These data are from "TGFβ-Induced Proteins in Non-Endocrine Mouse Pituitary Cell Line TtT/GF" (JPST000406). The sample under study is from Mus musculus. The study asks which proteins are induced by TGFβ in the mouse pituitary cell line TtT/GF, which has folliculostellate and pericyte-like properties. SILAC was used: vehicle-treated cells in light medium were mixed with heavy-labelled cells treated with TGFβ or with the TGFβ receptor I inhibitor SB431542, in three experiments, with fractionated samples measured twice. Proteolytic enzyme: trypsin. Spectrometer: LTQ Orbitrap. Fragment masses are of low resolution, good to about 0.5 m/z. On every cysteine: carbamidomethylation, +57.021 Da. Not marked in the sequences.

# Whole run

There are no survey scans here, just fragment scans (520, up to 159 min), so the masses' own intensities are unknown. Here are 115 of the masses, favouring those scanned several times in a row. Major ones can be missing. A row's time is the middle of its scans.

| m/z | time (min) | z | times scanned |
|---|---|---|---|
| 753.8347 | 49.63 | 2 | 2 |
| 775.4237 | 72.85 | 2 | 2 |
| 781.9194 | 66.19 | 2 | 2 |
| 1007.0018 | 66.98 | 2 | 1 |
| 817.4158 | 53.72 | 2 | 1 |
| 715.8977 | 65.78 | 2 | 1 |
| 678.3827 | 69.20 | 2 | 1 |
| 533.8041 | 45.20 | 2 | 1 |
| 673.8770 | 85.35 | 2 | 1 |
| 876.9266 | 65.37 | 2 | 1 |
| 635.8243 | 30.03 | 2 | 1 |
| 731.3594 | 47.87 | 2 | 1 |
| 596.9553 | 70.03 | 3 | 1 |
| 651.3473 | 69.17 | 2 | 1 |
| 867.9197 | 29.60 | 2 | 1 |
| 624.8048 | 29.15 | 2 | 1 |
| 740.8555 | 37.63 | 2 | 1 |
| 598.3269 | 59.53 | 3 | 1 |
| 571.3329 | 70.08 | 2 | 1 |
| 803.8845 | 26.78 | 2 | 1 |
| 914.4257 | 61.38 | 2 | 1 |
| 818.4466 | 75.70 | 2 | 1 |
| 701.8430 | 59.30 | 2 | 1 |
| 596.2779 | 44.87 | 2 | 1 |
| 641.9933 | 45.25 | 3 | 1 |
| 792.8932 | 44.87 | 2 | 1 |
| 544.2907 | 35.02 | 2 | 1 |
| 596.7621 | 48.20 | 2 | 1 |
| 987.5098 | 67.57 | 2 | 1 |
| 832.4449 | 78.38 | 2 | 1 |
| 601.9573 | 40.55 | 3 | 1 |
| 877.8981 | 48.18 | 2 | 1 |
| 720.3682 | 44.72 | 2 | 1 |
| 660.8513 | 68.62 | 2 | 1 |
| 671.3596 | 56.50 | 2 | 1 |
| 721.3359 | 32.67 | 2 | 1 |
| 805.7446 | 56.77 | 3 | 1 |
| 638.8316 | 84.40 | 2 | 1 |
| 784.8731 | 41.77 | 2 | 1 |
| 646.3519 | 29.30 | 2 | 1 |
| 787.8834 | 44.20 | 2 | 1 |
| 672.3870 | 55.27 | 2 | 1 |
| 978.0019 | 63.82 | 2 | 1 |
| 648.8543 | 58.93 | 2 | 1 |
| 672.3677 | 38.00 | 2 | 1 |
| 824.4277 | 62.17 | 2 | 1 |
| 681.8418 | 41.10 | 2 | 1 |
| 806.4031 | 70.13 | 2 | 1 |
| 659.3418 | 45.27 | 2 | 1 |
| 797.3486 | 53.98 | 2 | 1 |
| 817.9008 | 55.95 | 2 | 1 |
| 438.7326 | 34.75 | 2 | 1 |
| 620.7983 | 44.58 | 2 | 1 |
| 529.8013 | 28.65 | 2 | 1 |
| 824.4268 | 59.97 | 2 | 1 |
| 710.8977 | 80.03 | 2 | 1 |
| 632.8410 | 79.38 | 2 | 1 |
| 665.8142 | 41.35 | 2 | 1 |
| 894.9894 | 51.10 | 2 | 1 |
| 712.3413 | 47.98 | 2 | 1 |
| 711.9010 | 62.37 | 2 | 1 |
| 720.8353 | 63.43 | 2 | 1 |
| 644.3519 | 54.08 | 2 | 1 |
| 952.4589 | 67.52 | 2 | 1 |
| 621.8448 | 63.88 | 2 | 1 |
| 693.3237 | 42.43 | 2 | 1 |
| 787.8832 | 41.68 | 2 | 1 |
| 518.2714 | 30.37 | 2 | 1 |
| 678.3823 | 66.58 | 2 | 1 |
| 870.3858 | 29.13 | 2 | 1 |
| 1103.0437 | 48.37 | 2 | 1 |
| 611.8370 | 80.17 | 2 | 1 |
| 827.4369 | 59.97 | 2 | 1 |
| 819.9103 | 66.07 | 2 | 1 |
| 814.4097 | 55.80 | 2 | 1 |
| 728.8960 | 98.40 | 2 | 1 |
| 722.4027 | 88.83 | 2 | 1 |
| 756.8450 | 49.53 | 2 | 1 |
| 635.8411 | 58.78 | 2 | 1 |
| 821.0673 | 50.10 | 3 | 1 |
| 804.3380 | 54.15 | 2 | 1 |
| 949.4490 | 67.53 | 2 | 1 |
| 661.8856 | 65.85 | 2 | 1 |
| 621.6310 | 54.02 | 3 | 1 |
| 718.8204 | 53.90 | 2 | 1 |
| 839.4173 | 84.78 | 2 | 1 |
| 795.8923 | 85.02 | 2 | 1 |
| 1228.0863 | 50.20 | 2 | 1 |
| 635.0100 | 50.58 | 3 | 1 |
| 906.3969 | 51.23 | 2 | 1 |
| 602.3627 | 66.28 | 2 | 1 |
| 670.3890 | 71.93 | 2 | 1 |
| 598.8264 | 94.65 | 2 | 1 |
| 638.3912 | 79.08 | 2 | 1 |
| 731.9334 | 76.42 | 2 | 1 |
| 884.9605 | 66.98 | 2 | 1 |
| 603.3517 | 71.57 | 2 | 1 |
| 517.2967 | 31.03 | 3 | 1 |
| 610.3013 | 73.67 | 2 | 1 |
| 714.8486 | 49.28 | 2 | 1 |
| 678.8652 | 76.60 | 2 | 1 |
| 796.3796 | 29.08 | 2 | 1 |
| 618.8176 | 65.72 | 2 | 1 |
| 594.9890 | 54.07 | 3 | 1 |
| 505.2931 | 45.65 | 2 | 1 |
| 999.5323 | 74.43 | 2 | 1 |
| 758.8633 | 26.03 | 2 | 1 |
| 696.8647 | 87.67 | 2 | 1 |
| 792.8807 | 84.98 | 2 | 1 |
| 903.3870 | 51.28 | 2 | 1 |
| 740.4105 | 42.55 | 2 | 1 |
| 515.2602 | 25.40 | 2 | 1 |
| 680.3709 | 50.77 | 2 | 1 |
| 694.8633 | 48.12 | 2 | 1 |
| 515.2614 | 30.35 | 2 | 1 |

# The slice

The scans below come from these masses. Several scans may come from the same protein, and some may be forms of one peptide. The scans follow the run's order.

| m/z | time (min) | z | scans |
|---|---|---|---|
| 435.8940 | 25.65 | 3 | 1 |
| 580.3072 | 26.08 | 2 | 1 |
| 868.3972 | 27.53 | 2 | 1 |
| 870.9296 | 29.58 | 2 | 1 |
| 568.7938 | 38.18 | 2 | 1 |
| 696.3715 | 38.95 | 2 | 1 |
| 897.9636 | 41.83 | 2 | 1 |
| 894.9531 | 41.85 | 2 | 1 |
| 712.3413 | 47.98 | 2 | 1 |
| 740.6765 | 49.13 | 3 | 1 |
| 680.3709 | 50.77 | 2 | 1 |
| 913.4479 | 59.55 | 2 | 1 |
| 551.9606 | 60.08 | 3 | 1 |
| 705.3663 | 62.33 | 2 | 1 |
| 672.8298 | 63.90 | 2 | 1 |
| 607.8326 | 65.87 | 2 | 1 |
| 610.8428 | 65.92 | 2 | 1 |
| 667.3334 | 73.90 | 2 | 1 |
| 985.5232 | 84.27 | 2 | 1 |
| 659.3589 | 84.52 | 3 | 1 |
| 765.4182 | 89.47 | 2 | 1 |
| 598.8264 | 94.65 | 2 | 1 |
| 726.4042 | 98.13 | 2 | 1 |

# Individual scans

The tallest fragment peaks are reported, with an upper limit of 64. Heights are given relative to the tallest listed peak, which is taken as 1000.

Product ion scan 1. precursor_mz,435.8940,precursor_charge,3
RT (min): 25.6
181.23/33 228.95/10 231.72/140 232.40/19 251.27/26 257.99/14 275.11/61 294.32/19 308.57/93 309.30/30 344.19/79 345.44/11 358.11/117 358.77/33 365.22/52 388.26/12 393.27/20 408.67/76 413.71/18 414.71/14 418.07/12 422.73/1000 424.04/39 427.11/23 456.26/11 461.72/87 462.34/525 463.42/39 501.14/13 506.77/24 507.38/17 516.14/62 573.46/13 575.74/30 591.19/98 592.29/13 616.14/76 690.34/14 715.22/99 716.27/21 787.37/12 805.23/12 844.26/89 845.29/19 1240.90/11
Proposed sequence: HHPEDVEPALR[Label:13C(6)] (very strong)
Assignments:
181.23 → y1
231.72 → y4^2+
251.27 → b4^2+
275.11 → b2
308.57 → b5^2+
344.19 → a3
358.11 → b6^2+
365.22 → y3
422.73 → b7^2+
462.34 → y4
463.42 → y4 isotope
501.14 → b4
506.77 → b9^2+
516.14 → y9^2+
575.74 → y10-H2O^2+
591.19 → y5
592.29 → y5 isotope
616.14 → b5
690.34 → y6
715.22 → b6
716.27 → b6 isotope
844.26 → b7
845.29 → b7 isotope

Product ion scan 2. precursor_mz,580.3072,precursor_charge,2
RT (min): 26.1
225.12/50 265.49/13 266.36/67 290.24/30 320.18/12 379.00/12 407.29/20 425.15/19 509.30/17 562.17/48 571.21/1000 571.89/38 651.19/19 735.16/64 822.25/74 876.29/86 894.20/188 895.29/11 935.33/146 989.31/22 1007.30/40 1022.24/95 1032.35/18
Proposed sequence: HSLSPEQDIK[Label:13C(6)] (very strong)
Assignments:
225.12 → b2
571.21 → precursor-H2O^2+
651.19 → b6
735.16 → y6
822.25 → y7
876.29 → b8-H2O
894.20 → b8
895.29 → b8 isotope
935.33 → y8
989.31 → b9-H2O
1007.30 → b9
1022.24 → y9

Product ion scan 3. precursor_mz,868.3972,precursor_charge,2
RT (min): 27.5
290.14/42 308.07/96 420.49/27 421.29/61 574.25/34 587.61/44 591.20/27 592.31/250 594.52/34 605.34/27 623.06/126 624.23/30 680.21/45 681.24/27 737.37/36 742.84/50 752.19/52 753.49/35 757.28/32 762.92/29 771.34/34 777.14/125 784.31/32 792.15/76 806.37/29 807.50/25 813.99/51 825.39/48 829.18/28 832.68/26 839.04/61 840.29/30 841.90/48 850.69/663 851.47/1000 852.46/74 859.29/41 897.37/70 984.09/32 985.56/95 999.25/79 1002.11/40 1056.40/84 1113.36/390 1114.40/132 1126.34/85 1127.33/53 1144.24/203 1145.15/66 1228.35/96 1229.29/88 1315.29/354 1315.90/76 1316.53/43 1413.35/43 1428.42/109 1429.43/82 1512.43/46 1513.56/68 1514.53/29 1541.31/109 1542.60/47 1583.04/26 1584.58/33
Proposed sequence: GHIISDGGCSCPGDVAK[Label:13C(6)] (very strong)
Assignments:
290.14 → b3-H2O
308.07 → b3
574.25 → y6-H2O
592.31 → y6
605.34 → b6-H2O
623.06 → b6
624.23 → b6 isotope
680.21 → b7
737.37 → b8
752.19 → y7
771.34 → y15^2+
859.29 → precursor-H2O^2+
897.37 → b9
984.09 → b10
999.25 → y9
1056.40 → y10
1113.36 → y11
1114.40 → y11 isotope
1126.34 → b11-H2O
1127.33 → b11-H2O isotope
1144.24 → b11
1145.15 → b11 isotope
1228.35 → y12
1229.29 → y12 isotope
1315.29 → y13
1413.35 → b14
1428.42 → y14
1429.43 → y14 isotope
1512.43 → b15
1541.31 → y15

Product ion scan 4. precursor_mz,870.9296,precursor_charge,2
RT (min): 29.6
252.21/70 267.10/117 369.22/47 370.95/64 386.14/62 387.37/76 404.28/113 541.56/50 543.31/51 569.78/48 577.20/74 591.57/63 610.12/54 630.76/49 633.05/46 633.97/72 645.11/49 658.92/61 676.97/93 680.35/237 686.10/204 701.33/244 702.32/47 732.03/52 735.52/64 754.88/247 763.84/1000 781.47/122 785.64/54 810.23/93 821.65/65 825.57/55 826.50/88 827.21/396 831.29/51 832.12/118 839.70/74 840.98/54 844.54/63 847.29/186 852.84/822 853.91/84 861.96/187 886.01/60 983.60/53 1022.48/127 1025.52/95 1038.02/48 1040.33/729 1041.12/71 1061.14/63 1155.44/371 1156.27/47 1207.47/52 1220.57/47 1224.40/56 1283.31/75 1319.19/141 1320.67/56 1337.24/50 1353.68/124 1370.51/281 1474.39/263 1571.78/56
Proposed sequence: VDGVSQDGTTTYIHNK[Label:13C(6)] (very strong)
Assignments:
267.10 → y2
370.95 → b4
386.14 → y3-H2O
404.28 → y3
676.97 → y12-H2O^2+
680.35 → y5
686.10 → y12^2+
701.33 → b7
702.32 → b7 isotope
735.52 → y13^2+
754.88 → y14-H2O^2+
763.84 → y14^2+
781.47 → y6
831.29 → a9
861.96 → precursor-H2O^2+
983.60 → y8
1022.48 → y9-H2O
1040.33 → y9
1155.44 → y10
1156.27 → y10 isotope
1207.47 → b12-NH3
1224.40 → b12
1320.67 → b13-NH3
1353.68 → y12-NH3
1370.51 → y12
1474.39 → b14
1571.78 → b15-NH3

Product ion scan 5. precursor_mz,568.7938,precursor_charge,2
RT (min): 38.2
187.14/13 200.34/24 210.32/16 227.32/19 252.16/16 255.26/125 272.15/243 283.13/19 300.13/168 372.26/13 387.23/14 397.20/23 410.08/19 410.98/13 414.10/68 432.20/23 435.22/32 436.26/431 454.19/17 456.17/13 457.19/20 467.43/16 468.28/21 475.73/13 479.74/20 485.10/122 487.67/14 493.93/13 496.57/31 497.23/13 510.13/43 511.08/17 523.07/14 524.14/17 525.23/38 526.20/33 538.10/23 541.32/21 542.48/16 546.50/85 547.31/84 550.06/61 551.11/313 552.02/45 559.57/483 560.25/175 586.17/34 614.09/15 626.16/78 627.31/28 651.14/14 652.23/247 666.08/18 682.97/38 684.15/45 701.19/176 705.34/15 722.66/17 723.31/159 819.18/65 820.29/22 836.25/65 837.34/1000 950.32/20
Proposed sequence: WINATDPSAR[Label:13C(6)] (very strong)
Assignments:
272.15 → a2
300.13 → b2
397.20 → b3-NH3
414.10 → b3
436.26 → y4
485.10 → b4
551.11 → y5
552.02 → y5 isotope
559.57 → precursor-H2O^2+
586.17 → b5
652.23 → y6
684.15 → b6-NH3
701.19 → b6
723.31 → y7
837.34 → y8

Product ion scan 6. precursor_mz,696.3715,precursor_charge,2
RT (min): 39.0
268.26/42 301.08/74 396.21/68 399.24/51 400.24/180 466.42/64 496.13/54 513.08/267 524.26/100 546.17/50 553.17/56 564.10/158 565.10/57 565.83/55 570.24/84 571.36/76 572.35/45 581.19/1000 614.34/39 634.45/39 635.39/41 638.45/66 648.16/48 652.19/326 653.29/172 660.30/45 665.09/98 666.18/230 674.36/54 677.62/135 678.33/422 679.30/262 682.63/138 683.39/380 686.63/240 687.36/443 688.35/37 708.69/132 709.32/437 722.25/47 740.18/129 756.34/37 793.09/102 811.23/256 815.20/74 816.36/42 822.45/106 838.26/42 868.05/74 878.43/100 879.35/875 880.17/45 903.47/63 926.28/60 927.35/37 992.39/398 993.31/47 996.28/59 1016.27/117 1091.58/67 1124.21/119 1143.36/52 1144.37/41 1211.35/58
Proposed sequence: DGQVIGIGAGQQSR[Label:13C(6)] (very strong)
Assignments:
301.08 → b3
396.21 → y3
400.24 → b4
496.13 → b5-NH3
513.08 → b5
524.26 → y4
546.17 → y11^2+
553.17 → b6-NH3
564.10 → y5-NH3
565.10 → y5-NH3 isotope
570.24 → b6
581.19 → y5
652.19 → y6
653.29 → y6 isotope
665.09 → b7-H2O
666.18 → b7-NH3
683.39 → b7
687.36 → precursor-H2O^2+
709.32 → y7
722.25 → b8-H2O
740.18 → b8
793.09 → b9-H2O
811.23 → b9
822.45 → y8
879.35 → y9
880.17 → y9 isotope
992.39 → y10
993.31 → y10 isotope
996.28 → b11
1091.58 → y11
1124.21 → b12
1211.35 → b13

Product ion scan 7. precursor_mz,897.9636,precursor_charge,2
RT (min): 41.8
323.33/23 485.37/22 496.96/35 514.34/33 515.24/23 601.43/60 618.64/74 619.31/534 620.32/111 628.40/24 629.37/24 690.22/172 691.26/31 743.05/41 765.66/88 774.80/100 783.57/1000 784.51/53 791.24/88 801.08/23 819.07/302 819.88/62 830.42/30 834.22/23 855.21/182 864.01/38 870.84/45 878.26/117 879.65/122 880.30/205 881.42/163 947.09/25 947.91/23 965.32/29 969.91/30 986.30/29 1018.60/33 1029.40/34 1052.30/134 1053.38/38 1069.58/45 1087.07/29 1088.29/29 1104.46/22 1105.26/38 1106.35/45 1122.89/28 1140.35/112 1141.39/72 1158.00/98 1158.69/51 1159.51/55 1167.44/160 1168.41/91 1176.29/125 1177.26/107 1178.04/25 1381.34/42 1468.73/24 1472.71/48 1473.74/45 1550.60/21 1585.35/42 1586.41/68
Proposed sequence: SAAPSTLDSSSTAPAQLGK[Label:13C(6)] (very strong)
Assignments:
496.96 → b6-H2O
619.31 → y6
620.32 → y6 isotope
690.22 → y7
743.05 → b8
783.57 → y16^2+
791.24 → y8
819.07 → y17^2+
878.26 → y9
965.32 → y10
986.30 → b11-H2O
1052.30 → y11
1053.38 → y11 isotope
1088.29 → b12-NH3
1105.26 → b12
1167.44 → y12
1168.41 → y12 isotope
1176.29 → b13
1177.26 → b13 isotope

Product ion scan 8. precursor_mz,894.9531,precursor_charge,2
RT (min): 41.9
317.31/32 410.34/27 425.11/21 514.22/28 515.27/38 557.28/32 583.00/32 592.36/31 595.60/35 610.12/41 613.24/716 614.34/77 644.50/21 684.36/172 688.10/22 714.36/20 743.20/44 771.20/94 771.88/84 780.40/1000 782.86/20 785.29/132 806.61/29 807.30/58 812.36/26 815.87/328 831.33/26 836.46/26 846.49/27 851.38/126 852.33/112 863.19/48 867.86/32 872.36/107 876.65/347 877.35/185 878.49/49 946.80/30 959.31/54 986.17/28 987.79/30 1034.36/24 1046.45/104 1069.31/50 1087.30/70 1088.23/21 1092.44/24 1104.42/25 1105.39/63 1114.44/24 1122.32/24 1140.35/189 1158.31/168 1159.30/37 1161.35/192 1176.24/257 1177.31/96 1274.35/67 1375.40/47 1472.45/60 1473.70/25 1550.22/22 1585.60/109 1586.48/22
Compared with scan 7, the neutral mass is about 6.02 Da lighter. Shared peaks include that scan's b8, b12 and b13. Shifted by that mass: scan 7's y6 to 613.24, y7 to 684.36, y8 to 785.29, y9 to 872.36, y10 to 959.31.
Proposed sequence: SAAPSTLDSSSTAPAQLGK (very strong)
Assignments:
610.12 → b7-H2O
613.24 → y6
614.34 → y6 isotope
684.36 → y7
743.20 → b8
771.20 → y16-H2O^2+
780.40 → y16^2+
785.29 → y8
812.36 → b9-H2O
815.87 → y17^2+
851.38 → y18^2+
872.36 → y9
959.31 → y10
986.17 → b11-H2O
1046.45 → y11
1087.30 → b12-H2O
1088.23 → b12-H2O isotope
1105.39 → b12
1158.31 → b13-H2O
1159.30 → b13-H2O isotope
1161.35 → y12
1176.24 → b13
1177.31 → b13 isotope
1472.45 → b16
1585.60 → b17
1586.48 → b17 isotope

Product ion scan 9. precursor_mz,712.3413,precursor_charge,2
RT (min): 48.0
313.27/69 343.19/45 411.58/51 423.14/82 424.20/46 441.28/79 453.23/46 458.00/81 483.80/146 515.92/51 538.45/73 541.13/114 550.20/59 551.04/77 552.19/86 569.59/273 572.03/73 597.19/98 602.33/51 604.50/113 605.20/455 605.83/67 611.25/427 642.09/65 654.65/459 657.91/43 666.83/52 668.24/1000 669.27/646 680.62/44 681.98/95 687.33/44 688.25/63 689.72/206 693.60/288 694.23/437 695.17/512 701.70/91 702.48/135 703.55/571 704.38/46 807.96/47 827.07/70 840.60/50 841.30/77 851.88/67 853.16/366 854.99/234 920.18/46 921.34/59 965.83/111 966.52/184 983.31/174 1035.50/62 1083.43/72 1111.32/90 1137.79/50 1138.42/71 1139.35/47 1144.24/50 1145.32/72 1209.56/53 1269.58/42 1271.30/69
Proposed sequence: DVAGDIFHQQCK[Label:13C(6)] (very strong)
Assignments:
343.19 → b4
423.14 → y3-H2O
441.28 → y3
458.00 → b5
483.80 → y7^2+
541.13 → y8^2+
551.04 → y4-H2O
552.19 → y4-NH3
569.59 → y9^2+
605.20 → y10^2+
654.65 → y11^2+
688.25 → y5-H2O
703.55 → precursor-H2O^2+
853.16 → y6
966.52 → y7
983.31 → b9
1083.43 → a10
1111.32 → b10
1138.42 → y9
1139.35 → y9 isotope
1209.56 → y10
1271.30 → b11

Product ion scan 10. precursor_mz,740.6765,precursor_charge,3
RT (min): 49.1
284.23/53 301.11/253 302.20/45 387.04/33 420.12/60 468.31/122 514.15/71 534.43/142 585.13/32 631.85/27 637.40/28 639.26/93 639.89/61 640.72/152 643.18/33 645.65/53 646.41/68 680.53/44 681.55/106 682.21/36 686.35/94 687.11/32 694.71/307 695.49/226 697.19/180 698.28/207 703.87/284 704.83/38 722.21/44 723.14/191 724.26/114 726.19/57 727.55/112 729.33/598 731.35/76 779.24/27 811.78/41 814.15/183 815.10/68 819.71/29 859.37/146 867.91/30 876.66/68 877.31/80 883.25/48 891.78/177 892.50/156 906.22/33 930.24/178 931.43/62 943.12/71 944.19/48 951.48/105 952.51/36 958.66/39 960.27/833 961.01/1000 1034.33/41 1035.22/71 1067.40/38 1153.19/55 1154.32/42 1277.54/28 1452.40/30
Proposed sequence: YHHCTDEPLHAIYDSVEK[Label:13C(6)] (very strong)
Assignments:
301.11 → b2
420.12 → b3-H2O
468.31 → y4
534.43 → y9^2+
639.26 → y11^2+
640.72 → y16^3+
645.65 → b10^2+
681.55 → b11^2+
686.35 → y17^3+
694.71 → y12-H2O^2+
703.87 → y12^2+
811.78 → y14^2+
814.15 → b6
815.10 → b6 isotope
859.37 → y7
891.78 → y15^2+
930.24 → y8
931.43 → y8 isotope
943.12 → b7
944.19 → b7 isotope
951.48 → y16-H2O^2+
960.27 → y16^2+
1034.33 → b17^2+
1067.40 → y9
1277.54 → y11

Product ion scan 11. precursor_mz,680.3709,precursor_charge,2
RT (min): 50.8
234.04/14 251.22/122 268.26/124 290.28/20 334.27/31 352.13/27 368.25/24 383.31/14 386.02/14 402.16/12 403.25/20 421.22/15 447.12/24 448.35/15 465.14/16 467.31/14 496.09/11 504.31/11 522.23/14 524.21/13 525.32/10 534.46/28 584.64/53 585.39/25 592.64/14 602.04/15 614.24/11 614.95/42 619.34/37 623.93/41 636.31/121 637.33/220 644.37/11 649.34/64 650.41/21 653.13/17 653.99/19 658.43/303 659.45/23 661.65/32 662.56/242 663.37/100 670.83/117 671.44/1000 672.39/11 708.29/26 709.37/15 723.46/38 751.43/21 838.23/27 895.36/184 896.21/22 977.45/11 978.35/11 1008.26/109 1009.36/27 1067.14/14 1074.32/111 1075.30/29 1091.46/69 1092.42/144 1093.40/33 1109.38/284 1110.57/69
Proposed sequence: LHTLGDNLLDSR[Label:13C(6)] (very strong)
Assignments:
251.22 → b2
268.26 → y2
334.27 → b3-H2O
352.13 → b3
447.12 → b4-H2O
619.34 → b6-H2O
623.93 → y11^2+
637.33 → b6
671.44 → precursor-H2O^2+
723.46 → y6
751.43 → b7
838.23 → y7
895.36 → y8
896.21 → y8 isotope
1008.26 → y9
1009.36 → y9 isotope
1074.32 → b10-H2O
1075.30 → b10-H2O isotope
1091.46 → y10-H2O
1092.42 → b10
1093.40 → b10 isotope
1109.38 → y10
1110.57 → y10 isotope

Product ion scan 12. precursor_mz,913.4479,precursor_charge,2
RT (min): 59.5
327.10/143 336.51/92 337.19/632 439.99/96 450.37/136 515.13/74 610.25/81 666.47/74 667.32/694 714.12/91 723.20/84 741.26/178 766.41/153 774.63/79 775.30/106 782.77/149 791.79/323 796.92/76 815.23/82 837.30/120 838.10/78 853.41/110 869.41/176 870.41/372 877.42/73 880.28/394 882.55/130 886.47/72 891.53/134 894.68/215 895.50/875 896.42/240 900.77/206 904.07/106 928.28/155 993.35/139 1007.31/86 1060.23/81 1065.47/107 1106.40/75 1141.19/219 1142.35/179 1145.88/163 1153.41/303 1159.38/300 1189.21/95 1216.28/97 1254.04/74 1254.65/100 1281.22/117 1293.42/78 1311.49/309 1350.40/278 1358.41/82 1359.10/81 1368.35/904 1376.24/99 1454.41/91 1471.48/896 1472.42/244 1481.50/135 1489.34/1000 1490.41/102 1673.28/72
Proposed sequence: NETLGGTCLNVGCIPSK[Label:13C(6)] (very strong)
Assignments:
327.10 → b3-H2O
337.19 → y3
439.99 → b4-H2O
450.37 → y4
515.13 → b5
610.25 → y5
667.32 → y6
741.26 → y14^2+
766.41 → y7
791.79 → y15^2+
815.23 → b8-H2O
880.28 → y8
928.28 → b9-H2O
993.35 → y9
1060.23 → b10
1153.41 → y10
1159.38 → b11
1216.28 → b12
1254.65 → y11
1293.42 → y12-H2O
1311.49 → y12
1358.41 → b13-H2O
1368.35 → y13
1376.24 → b13
1471.48 → b14-H2O
1472.42 → b14-H2O isotope
1481.50 → y14
1489.34 → b14
1490.41 → b14 isotope

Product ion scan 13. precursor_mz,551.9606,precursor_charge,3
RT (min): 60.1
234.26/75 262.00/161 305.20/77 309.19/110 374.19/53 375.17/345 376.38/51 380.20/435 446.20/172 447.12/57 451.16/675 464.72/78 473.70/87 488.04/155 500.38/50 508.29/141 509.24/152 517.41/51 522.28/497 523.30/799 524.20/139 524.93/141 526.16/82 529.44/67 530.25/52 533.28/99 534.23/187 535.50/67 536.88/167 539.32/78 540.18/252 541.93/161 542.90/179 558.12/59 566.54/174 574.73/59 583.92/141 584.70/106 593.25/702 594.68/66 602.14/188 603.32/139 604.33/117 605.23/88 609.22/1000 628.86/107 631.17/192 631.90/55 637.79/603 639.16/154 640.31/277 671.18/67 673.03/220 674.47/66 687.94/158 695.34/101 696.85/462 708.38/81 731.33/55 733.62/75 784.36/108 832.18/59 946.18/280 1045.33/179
Proposed sequence: NFILDQTNVSAAAQR[Label:13C(6)] (very strong)
Assignments:
262.00 → b2
305.20 → y6^2+
309.19 → y2
375.17 → b3
380.20 → y3
451.16 → y4
464.72 → b8-H2O^2+
473.70 → b8^2+
488.04 → b4
522.28 → y5
523.30 → b9^2+
566.54 → b10^2+
574.73 → y11-H2O^2+
583.92 → y11^2+
593.25 → b11-H2O^2+
602.14 → b11^2+
609.22 → y6
628.86 → b12-H2O^2+
637.79 → b12^2+
640.31 → y12^2+
687.94 → y13-H2O^2+
696.85 → y13^2+
708.38 → y7
731.33 → b6
832.18 → b7
946.18 → b8
1045.33 → b9

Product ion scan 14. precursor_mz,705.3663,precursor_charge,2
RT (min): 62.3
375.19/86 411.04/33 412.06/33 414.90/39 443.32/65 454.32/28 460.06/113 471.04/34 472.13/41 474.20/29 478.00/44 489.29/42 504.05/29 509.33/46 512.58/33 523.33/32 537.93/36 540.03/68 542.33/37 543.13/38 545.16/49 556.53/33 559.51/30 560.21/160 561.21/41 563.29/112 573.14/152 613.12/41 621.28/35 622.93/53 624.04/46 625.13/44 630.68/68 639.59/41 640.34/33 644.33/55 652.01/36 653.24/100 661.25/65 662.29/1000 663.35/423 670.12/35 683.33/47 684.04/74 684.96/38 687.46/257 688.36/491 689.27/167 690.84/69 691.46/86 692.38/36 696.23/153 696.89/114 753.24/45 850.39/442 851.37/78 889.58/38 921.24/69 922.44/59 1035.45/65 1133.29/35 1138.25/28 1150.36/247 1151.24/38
Proposed sequence: MQDNAPLMTALAK[Label:13C(6)] (very strong)
Assignments:
375.19 → b3
471.04 → b4-H2O
472.13 → b4-NH3
543.13 → b5-NH3
560.21 → b5
561.21 → b5 isotope
696.23 → precursor-H2O^2+
850.39 → y8
851.37 → y8 isotope
1035.45 → y10
1150.36 → y11
1151.24 → y11 isotope

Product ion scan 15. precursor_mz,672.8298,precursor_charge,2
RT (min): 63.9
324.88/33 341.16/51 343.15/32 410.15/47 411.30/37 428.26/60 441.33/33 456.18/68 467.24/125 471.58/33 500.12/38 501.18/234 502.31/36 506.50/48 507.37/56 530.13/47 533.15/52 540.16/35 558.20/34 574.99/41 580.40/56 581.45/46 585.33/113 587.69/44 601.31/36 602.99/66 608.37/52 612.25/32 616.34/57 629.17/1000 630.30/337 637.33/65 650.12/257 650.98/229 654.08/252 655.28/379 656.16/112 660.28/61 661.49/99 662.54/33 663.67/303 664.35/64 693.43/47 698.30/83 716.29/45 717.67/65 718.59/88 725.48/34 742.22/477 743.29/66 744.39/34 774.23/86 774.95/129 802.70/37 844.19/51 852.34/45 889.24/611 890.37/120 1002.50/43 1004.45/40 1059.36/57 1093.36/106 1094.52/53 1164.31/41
Proposed sequence: LGDGLFLQCCR[Label:13C(6)] (very strong)
Assignments:
341.16 → y2
343.15 → b4
456.18 → b5
501.18 → y3
502.31 → y3 isotope
585.33 → b6-H2O
629.17 → y4
630.30 → y4 isotope
663.67 → precursor-H2O^2+
698.30 → b7-H2O
716.29 → b7
742.22 → y5
743.29 → y5 isotope
889.24 → y6
890.37 → y6 isotope
1002.50 → y7
1004.45 → b9
1059.36 → y8
1164.31 → b10

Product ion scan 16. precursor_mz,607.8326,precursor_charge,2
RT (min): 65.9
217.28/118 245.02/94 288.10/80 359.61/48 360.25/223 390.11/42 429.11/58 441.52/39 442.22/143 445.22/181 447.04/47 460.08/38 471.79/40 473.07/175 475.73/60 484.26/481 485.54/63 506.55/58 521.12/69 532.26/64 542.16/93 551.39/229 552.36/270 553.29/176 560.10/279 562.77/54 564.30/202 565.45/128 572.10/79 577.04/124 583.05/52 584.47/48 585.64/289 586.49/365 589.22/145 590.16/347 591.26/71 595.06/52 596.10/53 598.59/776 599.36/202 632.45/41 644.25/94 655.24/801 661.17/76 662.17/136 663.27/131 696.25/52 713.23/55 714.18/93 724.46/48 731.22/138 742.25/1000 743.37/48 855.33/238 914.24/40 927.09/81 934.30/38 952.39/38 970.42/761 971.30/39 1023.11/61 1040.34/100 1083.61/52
Proposed sequence: MIDLSGNPVLR (very strong)
Assignments:
245.02 → b2
288.10 → y2
360.25 → b3
445.22 → a4
473.07 → b4
484.26 → y4
542.16 → b5-H2O or y10^2+
560.10 → b5
589.22 → a6
598.59 → precursor-H2O^2+
655.24 → y6
713.23 → b7-H2O
714.18 → b7-NH3
731.22 → b7
742.25 → y7
743.37 → y7 isotope
855.33 → y8
927.09 → b9
952.39 → y9-H2O
970.42 → y9
971.30 → y9 isotope
1040.34 → b10
1083.61 → y10

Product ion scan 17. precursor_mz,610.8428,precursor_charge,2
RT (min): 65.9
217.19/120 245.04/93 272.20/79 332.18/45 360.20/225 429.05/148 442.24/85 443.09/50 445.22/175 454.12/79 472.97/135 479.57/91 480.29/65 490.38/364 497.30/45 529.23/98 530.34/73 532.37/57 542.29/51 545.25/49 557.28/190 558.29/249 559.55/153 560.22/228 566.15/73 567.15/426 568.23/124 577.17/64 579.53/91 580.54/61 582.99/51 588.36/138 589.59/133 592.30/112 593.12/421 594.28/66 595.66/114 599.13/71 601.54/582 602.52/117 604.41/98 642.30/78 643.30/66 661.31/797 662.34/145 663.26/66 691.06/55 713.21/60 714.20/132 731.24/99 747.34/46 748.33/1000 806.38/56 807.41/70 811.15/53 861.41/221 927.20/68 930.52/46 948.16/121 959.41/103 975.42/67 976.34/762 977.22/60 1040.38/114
Relative to scan 16, the neutral mass is about 6.02 Da heavier. The peaks in common include scan 16's b2, b3, b4, b5, b7, b9 and b10. Moved by the same mass: that scan's y4 to 490.38, y6 to 661.31, y7 to 748.33, y8 to 861.41, y9 to 976.34.
Proposed sequence: MIDLSGNPVLR[Label:13C(6)] (very strong)
Assignments:
217.19 → a2
245.04 → b2
332.18 → a3
360.20 → b3
445.22 → a4
472.97 → b4
490.38 → y4
542.29 → b5-H2O
545.25 → y10^2+
560.22 → b5
599.13 → b6-H2O
601.54 → precursor-H2O^2+
604.41 → y5
661.31 → y6
662.34 → y6 isotope
713.21 → b7-H2O
714.20 → b7-NH3
731.24 → b7
748.33 → y7
811.15 → b8-NH3
861.41 → y8
927.20 → b9
959.41 → y9-NH3
976.34 → y9
977.22 → y9 isotope
1040.38 → b10

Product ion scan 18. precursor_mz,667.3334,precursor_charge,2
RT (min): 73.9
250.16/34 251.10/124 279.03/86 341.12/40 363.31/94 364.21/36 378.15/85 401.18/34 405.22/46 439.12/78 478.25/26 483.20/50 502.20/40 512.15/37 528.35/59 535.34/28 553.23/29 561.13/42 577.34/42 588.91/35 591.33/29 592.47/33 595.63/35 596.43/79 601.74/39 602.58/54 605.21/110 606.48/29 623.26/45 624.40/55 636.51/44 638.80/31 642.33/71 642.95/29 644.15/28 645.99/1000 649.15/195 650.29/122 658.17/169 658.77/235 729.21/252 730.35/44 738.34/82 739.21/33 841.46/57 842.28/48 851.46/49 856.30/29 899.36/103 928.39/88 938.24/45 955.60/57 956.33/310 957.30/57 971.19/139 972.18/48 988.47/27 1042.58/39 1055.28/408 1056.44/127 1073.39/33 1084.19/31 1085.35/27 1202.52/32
Proposed sequence: MFVGGLSWDTSK[Label:13C(6)] (very strong)
Assignments:
251.10 → a2
279.03 → b2
341.12 → y3
378.15 → b3
439.12 → y4-NH3
601.74 → y11^2+
605.21 → b6
642.33 → y5
658.17 → precursor-H2O^2+
729.21 → y6
730.35 → y6 isotope
899.36 → y8
956.33 → y9
957.30 → y9 isotope
1055.28 → y10
1056.44 → y10 isotope
1202.52 → y11

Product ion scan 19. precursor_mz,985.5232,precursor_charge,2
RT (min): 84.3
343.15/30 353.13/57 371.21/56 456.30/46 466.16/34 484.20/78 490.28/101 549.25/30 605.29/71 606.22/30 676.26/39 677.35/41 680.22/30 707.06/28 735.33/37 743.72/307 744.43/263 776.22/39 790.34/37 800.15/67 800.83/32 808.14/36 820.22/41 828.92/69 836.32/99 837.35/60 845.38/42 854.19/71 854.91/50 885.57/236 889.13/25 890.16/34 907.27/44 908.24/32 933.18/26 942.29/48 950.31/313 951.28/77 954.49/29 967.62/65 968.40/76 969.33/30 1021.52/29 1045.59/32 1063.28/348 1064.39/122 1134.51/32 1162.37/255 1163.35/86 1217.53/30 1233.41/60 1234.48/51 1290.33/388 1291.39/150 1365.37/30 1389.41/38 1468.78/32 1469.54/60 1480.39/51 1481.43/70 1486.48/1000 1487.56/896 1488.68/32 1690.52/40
Proposed sequence: ISLGLPVGAVINCADNTGAK (very strong)
Assignments:
343.15 → a4
353.13 → b4-H2O
371.21 → b4
456.30 → a5
466.16 → b5-H2O
484.20 → b5
490.28 → y5
605.29 → y6
606.22 → y6 isotope
676.26 → y7
680.22 → b7
743.72 → y15^2+
790.34 → b9-H2O
828.92 → y17^2+
836.32 → y8
837.35 → y8 isotope
885.57 → y18^2+
907.27 → b10
908.24 → b10 isotope
933.18 → y9-NH3
950.31 → y9
951.28 → y9 isotope
1063.28 → y10
1064.39 → y10 isotope
1134.51 → b12
1162.37 → y11
1163.35 → y11 isotope
1233.41 → y12
1234.48 → y12 isotope
1290.33 → y13
1291.39 → y13 isotope
1389.41 → y14
1469.54 → y15-NH3
1486.48 → y15
1487.56 → y15 isotope

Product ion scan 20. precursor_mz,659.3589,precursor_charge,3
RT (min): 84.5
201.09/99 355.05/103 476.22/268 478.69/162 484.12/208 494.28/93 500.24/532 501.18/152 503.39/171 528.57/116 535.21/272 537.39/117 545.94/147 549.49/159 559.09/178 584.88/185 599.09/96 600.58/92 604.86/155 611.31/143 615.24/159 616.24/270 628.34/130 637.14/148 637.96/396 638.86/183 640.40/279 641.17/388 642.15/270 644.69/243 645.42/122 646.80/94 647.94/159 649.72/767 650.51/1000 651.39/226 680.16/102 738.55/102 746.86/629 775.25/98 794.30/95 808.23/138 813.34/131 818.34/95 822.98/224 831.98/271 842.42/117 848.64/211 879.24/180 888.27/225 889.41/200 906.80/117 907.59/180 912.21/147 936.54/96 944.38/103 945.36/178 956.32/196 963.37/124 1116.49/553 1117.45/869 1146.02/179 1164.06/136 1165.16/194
Relative to scan 19, the neutral mass is about 6.02 Da heavier. Recurring here: scan 19's b5 and b10. Moved by the same mass, divided by the ion's charge: scan 19's y6 to 611.31, y8 to 842.42, y9 to 956.32, y15^2+ to 746.86, y17^2+ to 831.98.
Proposed sequence: ISLGLPVGAVINCADNTGAK[Label:13C(6)] (strong)
Assignments:
201.09 → b2
484.12 → b5
535.21 → y10^2+
559.09 → b12-H2O^2+
584.88 → y11^2+
611.31 → y6
647.94 → b13^2+
746.86 → y15^2+
831.98 → y17^2+
842.42 → y8
848.64 → b17^2+
907.59 → b10
956.32 → y9

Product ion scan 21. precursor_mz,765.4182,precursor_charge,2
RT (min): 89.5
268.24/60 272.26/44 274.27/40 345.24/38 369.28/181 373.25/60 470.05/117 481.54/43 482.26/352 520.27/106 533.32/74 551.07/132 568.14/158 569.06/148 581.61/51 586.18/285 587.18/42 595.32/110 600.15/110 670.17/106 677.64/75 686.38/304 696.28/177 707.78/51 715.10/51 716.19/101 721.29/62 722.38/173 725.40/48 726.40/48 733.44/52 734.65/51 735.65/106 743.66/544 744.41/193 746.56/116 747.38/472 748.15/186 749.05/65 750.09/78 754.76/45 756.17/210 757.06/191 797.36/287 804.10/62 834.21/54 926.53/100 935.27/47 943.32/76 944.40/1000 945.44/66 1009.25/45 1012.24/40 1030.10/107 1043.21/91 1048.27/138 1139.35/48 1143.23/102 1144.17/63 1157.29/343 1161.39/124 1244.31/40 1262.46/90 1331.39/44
Proposed sequence: GTDVNVFTTILTSR[Label:13C(6)] (very strong)
Assignments:
268.24 → y2
345.24 → a4
369.28 → y3
373.25 → b4
470.05 → b5-NH3
482.26 → y4
568.14 → b6-H2O
586.18 → b6
587.18 → b6 isotope
595.32 → y5
686.38 → y12^2+
696.28 → y6
715.10 → b7-H2O
716.19 → b7-NH3
733.44 → b7
756.17 → precursor-H2O^2+
797.36 → y7
834.21 → b8
926.53 → y8-H2O
935.27 → b9
944.40 → y8
945.44 → y8 isotope
1048.27 → b10
1157.29 → y10
1161.39 → b11
1262.46 → b12

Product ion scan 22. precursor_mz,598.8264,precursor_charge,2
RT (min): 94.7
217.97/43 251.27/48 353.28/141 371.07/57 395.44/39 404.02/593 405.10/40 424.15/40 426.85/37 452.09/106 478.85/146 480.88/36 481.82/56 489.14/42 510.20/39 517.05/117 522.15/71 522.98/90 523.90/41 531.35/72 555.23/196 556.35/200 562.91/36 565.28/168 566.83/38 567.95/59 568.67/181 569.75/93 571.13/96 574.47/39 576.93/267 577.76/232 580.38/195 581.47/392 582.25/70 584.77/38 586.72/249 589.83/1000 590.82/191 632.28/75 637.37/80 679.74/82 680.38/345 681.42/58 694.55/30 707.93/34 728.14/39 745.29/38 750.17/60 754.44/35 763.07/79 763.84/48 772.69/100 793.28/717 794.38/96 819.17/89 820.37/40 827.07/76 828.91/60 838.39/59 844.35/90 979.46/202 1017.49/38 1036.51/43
Proposed sequence: CGWLDLVSLK[Label:13C(6)] (very strong)
Assignments:
217.97 → b2
353.28 → y3
404.02 → b3
405.10 → b3 isotope
452.09 → y4
489.14 → a4
517.05 → b4
565.28 → y5
589.83 → precursor-H2O^2+
632.28 → b5
680.38 → y6
681.42 → y6 isotope
745.29 → b6
793.28 → y7
794.38 → y7 isotope
844.35 → b7
979.46 → y8
1036.51 → y9

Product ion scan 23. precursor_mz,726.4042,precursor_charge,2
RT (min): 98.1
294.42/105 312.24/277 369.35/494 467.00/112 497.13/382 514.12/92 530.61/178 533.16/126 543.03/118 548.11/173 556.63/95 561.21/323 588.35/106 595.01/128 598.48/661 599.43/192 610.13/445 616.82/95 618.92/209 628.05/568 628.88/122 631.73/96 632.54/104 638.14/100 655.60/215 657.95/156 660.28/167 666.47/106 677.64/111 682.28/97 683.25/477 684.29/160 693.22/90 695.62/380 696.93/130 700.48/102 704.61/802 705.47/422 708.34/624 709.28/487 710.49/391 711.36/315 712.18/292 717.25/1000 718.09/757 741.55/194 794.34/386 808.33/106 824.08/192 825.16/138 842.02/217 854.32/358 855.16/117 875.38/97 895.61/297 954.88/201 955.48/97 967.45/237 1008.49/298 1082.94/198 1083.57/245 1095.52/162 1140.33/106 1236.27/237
Proposed sequence: SNEILTAIIQGMR[Label:13C(6)] (very strong)
Assignments:
312.24 → y2
369.35 → y3
497.13 → y4
561.21 → y10^2+
610.13 → y5
683.25 → y12^2+
717.25 → precursor-H2O^2+
794.34 → y7
895.61 → y8
955.48 → b9
1008.49 → y9
1083.57 → b10

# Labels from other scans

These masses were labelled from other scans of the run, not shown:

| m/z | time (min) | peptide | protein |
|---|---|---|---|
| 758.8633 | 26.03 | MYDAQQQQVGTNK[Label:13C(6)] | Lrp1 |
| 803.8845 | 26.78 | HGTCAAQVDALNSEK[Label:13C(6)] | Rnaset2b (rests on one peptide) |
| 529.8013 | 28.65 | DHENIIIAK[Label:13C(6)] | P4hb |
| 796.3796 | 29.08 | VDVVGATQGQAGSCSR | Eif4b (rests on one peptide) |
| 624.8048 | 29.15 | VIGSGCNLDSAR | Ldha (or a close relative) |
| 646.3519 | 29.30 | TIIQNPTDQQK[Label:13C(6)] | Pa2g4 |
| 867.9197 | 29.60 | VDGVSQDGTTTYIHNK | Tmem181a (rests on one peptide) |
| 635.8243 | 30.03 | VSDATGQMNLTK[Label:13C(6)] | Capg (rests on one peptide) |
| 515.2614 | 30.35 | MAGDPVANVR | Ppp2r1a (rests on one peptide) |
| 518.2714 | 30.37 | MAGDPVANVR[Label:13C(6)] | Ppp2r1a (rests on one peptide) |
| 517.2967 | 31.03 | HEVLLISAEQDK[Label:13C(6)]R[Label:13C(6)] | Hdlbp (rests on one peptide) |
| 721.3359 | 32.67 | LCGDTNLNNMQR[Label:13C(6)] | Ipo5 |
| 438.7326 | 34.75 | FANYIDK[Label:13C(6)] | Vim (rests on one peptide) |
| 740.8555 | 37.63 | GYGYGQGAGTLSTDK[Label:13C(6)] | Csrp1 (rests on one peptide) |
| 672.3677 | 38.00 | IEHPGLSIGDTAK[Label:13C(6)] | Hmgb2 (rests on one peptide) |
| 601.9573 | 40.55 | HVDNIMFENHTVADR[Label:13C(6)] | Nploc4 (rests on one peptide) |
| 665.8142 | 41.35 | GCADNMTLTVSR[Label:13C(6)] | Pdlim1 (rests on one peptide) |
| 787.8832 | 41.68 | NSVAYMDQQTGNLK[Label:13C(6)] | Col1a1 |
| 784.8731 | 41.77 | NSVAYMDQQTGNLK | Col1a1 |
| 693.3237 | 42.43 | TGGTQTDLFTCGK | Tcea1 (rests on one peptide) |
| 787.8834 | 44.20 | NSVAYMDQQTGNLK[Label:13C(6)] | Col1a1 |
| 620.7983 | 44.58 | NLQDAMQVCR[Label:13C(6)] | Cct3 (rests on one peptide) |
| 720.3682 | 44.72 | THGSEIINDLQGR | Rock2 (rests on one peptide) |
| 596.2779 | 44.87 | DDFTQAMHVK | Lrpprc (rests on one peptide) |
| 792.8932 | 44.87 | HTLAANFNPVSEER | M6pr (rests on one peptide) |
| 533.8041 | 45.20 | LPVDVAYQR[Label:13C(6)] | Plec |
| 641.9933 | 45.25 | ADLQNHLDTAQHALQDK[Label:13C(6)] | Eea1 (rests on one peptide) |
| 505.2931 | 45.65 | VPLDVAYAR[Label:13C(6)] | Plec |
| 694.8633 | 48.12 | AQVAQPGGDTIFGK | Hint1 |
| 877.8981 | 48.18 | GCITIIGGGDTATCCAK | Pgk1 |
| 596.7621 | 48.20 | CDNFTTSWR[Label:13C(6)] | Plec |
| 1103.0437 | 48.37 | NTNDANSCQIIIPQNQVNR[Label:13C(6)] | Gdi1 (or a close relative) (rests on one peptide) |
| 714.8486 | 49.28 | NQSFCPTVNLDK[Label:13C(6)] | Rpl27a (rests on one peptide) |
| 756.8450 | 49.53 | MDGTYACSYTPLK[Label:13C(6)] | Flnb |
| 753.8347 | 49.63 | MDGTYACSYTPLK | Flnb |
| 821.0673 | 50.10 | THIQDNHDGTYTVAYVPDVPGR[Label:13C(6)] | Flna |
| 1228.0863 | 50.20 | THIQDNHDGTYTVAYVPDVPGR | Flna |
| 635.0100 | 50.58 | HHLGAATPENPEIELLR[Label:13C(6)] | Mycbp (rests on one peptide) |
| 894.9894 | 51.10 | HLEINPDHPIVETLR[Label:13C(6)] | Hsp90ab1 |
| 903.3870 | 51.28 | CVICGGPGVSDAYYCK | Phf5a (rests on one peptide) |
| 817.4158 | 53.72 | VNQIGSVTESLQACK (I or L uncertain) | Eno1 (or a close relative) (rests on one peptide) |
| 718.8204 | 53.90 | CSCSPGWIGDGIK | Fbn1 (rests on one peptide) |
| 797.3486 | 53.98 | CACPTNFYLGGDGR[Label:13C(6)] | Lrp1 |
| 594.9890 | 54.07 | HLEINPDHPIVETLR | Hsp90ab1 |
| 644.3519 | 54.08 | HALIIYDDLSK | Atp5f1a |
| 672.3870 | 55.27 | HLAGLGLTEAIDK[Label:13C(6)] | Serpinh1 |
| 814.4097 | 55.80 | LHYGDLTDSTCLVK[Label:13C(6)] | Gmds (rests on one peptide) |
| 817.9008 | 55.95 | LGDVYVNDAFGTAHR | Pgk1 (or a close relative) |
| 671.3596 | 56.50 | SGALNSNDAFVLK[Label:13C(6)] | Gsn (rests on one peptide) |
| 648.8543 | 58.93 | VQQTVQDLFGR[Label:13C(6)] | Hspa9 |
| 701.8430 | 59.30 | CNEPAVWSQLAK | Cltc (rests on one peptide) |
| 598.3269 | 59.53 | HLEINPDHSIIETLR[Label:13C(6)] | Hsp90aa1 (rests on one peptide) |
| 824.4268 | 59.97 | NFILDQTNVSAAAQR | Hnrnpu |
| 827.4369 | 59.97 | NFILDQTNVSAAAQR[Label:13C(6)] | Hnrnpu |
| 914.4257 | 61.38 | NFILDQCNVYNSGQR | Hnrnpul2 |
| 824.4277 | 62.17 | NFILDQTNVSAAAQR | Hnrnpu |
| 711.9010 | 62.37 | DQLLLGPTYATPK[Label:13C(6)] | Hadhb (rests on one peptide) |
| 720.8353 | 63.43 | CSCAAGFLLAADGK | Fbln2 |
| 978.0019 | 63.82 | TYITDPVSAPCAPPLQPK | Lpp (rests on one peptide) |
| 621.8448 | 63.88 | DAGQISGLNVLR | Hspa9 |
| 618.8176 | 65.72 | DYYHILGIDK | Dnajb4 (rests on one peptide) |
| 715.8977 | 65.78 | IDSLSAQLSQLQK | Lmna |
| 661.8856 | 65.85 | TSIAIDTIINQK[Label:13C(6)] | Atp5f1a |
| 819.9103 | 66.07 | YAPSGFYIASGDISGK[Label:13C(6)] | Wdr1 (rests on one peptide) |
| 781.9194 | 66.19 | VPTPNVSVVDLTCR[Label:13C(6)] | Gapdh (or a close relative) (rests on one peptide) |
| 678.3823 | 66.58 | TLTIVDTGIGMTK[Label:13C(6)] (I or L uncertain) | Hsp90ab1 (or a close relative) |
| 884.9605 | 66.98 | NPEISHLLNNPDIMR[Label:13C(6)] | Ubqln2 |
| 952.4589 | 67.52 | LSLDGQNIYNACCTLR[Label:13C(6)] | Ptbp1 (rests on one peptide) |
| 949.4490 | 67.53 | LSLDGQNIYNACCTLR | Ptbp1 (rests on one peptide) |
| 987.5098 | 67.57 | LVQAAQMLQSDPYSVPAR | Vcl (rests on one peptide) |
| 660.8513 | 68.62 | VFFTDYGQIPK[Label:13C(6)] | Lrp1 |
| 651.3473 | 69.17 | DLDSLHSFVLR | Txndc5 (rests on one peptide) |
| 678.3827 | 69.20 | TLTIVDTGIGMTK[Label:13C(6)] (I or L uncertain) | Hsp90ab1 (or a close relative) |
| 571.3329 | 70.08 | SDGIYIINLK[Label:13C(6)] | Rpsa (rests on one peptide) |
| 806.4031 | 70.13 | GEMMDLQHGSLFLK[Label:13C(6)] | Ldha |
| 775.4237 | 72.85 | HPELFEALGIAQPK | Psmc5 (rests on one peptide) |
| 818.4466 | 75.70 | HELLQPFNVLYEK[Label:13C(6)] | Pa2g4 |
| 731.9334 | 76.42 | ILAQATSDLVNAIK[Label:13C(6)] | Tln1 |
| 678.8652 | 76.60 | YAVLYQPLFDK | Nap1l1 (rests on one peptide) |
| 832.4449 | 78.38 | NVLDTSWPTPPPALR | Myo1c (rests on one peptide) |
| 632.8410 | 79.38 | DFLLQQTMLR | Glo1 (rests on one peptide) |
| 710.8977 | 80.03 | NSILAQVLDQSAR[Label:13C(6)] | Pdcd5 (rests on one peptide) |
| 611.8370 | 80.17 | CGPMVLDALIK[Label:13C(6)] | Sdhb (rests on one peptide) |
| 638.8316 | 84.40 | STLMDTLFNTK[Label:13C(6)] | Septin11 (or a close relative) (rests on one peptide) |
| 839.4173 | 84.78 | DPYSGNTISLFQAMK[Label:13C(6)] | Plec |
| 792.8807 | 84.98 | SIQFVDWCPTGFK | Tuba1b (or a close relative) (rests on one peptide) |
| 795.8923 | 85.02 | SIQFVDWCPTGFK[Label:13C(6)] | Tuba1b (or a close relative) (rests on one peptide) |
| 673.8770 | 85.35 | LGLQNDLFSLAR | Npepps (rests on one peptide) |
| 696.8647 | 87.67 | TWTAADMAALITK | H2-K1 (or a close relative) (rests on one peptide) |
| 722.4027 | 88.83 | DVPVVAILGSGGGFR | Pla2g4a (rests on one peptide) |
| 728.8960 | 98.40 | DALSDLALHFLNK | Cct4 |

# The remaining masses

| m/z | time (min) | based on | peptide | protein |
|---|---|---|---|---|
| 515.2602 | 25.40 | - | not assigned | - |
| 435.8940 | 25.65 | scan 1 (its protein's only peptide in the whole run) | HHPEDVEPALR[Label:13C(6)] | Akr1a1 (rests on one peptide) |
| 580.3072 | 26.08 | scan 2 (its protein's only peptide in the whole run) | HSLSPEQDIK[Label:13C(6)] | Acot9 (or a close relative) (rests on one peptide) |
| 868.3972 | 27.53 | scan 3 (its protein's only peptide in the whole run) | GHIISDGGCSCPGDVAK[Label:13C(6)] | Gmpr2 (rests on one peptide) |
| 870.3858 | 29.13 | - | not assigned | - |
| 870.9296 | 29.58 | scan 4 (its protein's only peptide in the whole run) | VDGVSQDGTTTYIHNK[Label:13C(6)] | Tmem181a (rests on one peptide) |
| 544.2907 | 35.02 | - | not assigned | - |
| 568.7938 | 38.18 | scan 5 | WINATDPSAR[Label:13C(6)] | Asns |
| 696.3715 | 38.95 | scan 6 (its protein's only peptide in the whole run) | DGQVIGIGAGQQSR[Label:13C(6)] | Atic (rests on one peptide) |
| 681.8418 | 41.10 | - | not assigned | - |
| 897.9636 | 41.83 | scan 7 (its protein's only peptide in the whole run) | SAAPSTLDSSSTAPAQLGK[Label:13C(6)] | Srprb (rests on one peptide) |
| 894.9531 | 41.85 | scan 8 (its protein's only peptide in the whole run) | SAAPSTLDSSSTAPAQLGK | Srprb (rests on one peptide) |
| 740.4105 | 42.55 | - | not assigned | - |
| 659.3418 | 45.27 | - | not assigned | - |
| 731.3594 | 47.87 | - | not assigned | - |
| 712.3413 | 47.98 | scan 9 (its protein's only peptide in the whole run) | DVAGDIFHQQCK[Label:13C(6)] | G6pdx (rests on one peptide) |
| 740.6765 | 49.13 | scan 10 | YHHCTDEPLHAIYDSVEK[Label:13C(6)] | Asns |
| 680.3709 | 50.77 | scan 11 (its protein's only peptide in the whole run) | LHTLGDNLLDSR[Label:13C(6)] | Lamb1 (rests on one peptide) |
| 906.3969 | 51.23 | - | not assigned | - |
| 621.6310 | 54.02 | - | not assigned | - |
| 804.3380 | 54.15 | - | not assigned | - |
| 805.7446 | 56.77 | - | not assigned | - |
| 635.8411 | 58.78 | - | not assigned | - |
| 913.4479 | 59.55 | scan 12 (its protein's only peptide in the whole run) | NETLGGTCLNVGCIPSK[Label:13C(6)] | Dld (rests on one peptide) |
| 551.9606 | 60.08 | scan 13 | NFILDQTNVSAAAQR[Label:13C(6)] | Hnrnpu |
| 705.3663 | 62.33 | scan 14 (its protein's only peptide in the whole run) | MQDNAPLMTALAK[Label:13C(6)] | Srpra (rests on one peptide) |
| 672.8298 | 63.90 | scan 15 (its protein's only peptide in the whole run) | LGDGLFLQCCR[Label:13C(6)] | Idh3g (rests on one peptide) |
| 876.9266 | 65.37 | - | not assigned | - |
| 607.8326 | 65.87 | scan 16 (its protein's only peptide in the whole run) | MIDLSGNPVLR | Cdipt (rests on one peptide) |
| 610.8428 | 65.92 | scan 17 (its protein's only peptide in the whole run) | MIDLSGNPVLR[Label:13C(6)] | Cdipt (rests on one peptide) |
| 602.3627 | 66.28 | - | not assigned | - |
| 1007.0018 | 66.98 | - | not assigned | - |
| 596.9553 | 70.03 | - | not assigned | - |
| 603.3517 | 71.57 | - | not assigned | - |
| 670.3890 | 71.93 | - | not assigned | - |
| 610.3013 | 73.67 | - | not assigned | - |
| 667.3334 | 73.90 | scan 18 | MFVGGLSWDTSK[Label:13C(6)] | Hnrnpab |
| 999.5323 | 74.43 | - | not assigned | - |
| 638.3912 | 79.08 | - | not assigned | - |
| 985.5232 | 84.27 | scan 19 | ISLGLPVGAVINCADNTGAK | Rpl23 |
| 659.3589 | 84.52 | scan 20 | ISLGLPVGAVINCADNTGAK[Label:13C(6)] | Rpl23 |
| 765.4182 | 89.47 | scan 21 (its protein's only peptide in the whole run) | GTDVNVFTTILTSR[Label:13C(6)] | Anxa1 (rests on one peptide) |
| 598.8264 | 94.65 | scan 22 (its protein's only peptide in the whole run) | CGWLDLVSLK[Label:13C(6)] | Adss2 (rests on one peptide) |
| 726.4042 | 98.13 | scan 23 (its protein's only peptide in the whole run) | SNEILTAIIQGMR[Label:13C(6)] | Kpnb1 (rests on one peptide) |

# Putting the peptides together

- Scans 5 and 10: 2 peptides of Asparagine synthetase [glutamine-hydrolyzing] (Asns, Q61024). These scans cover residues 204-221 and 541-550 of its 561 residues.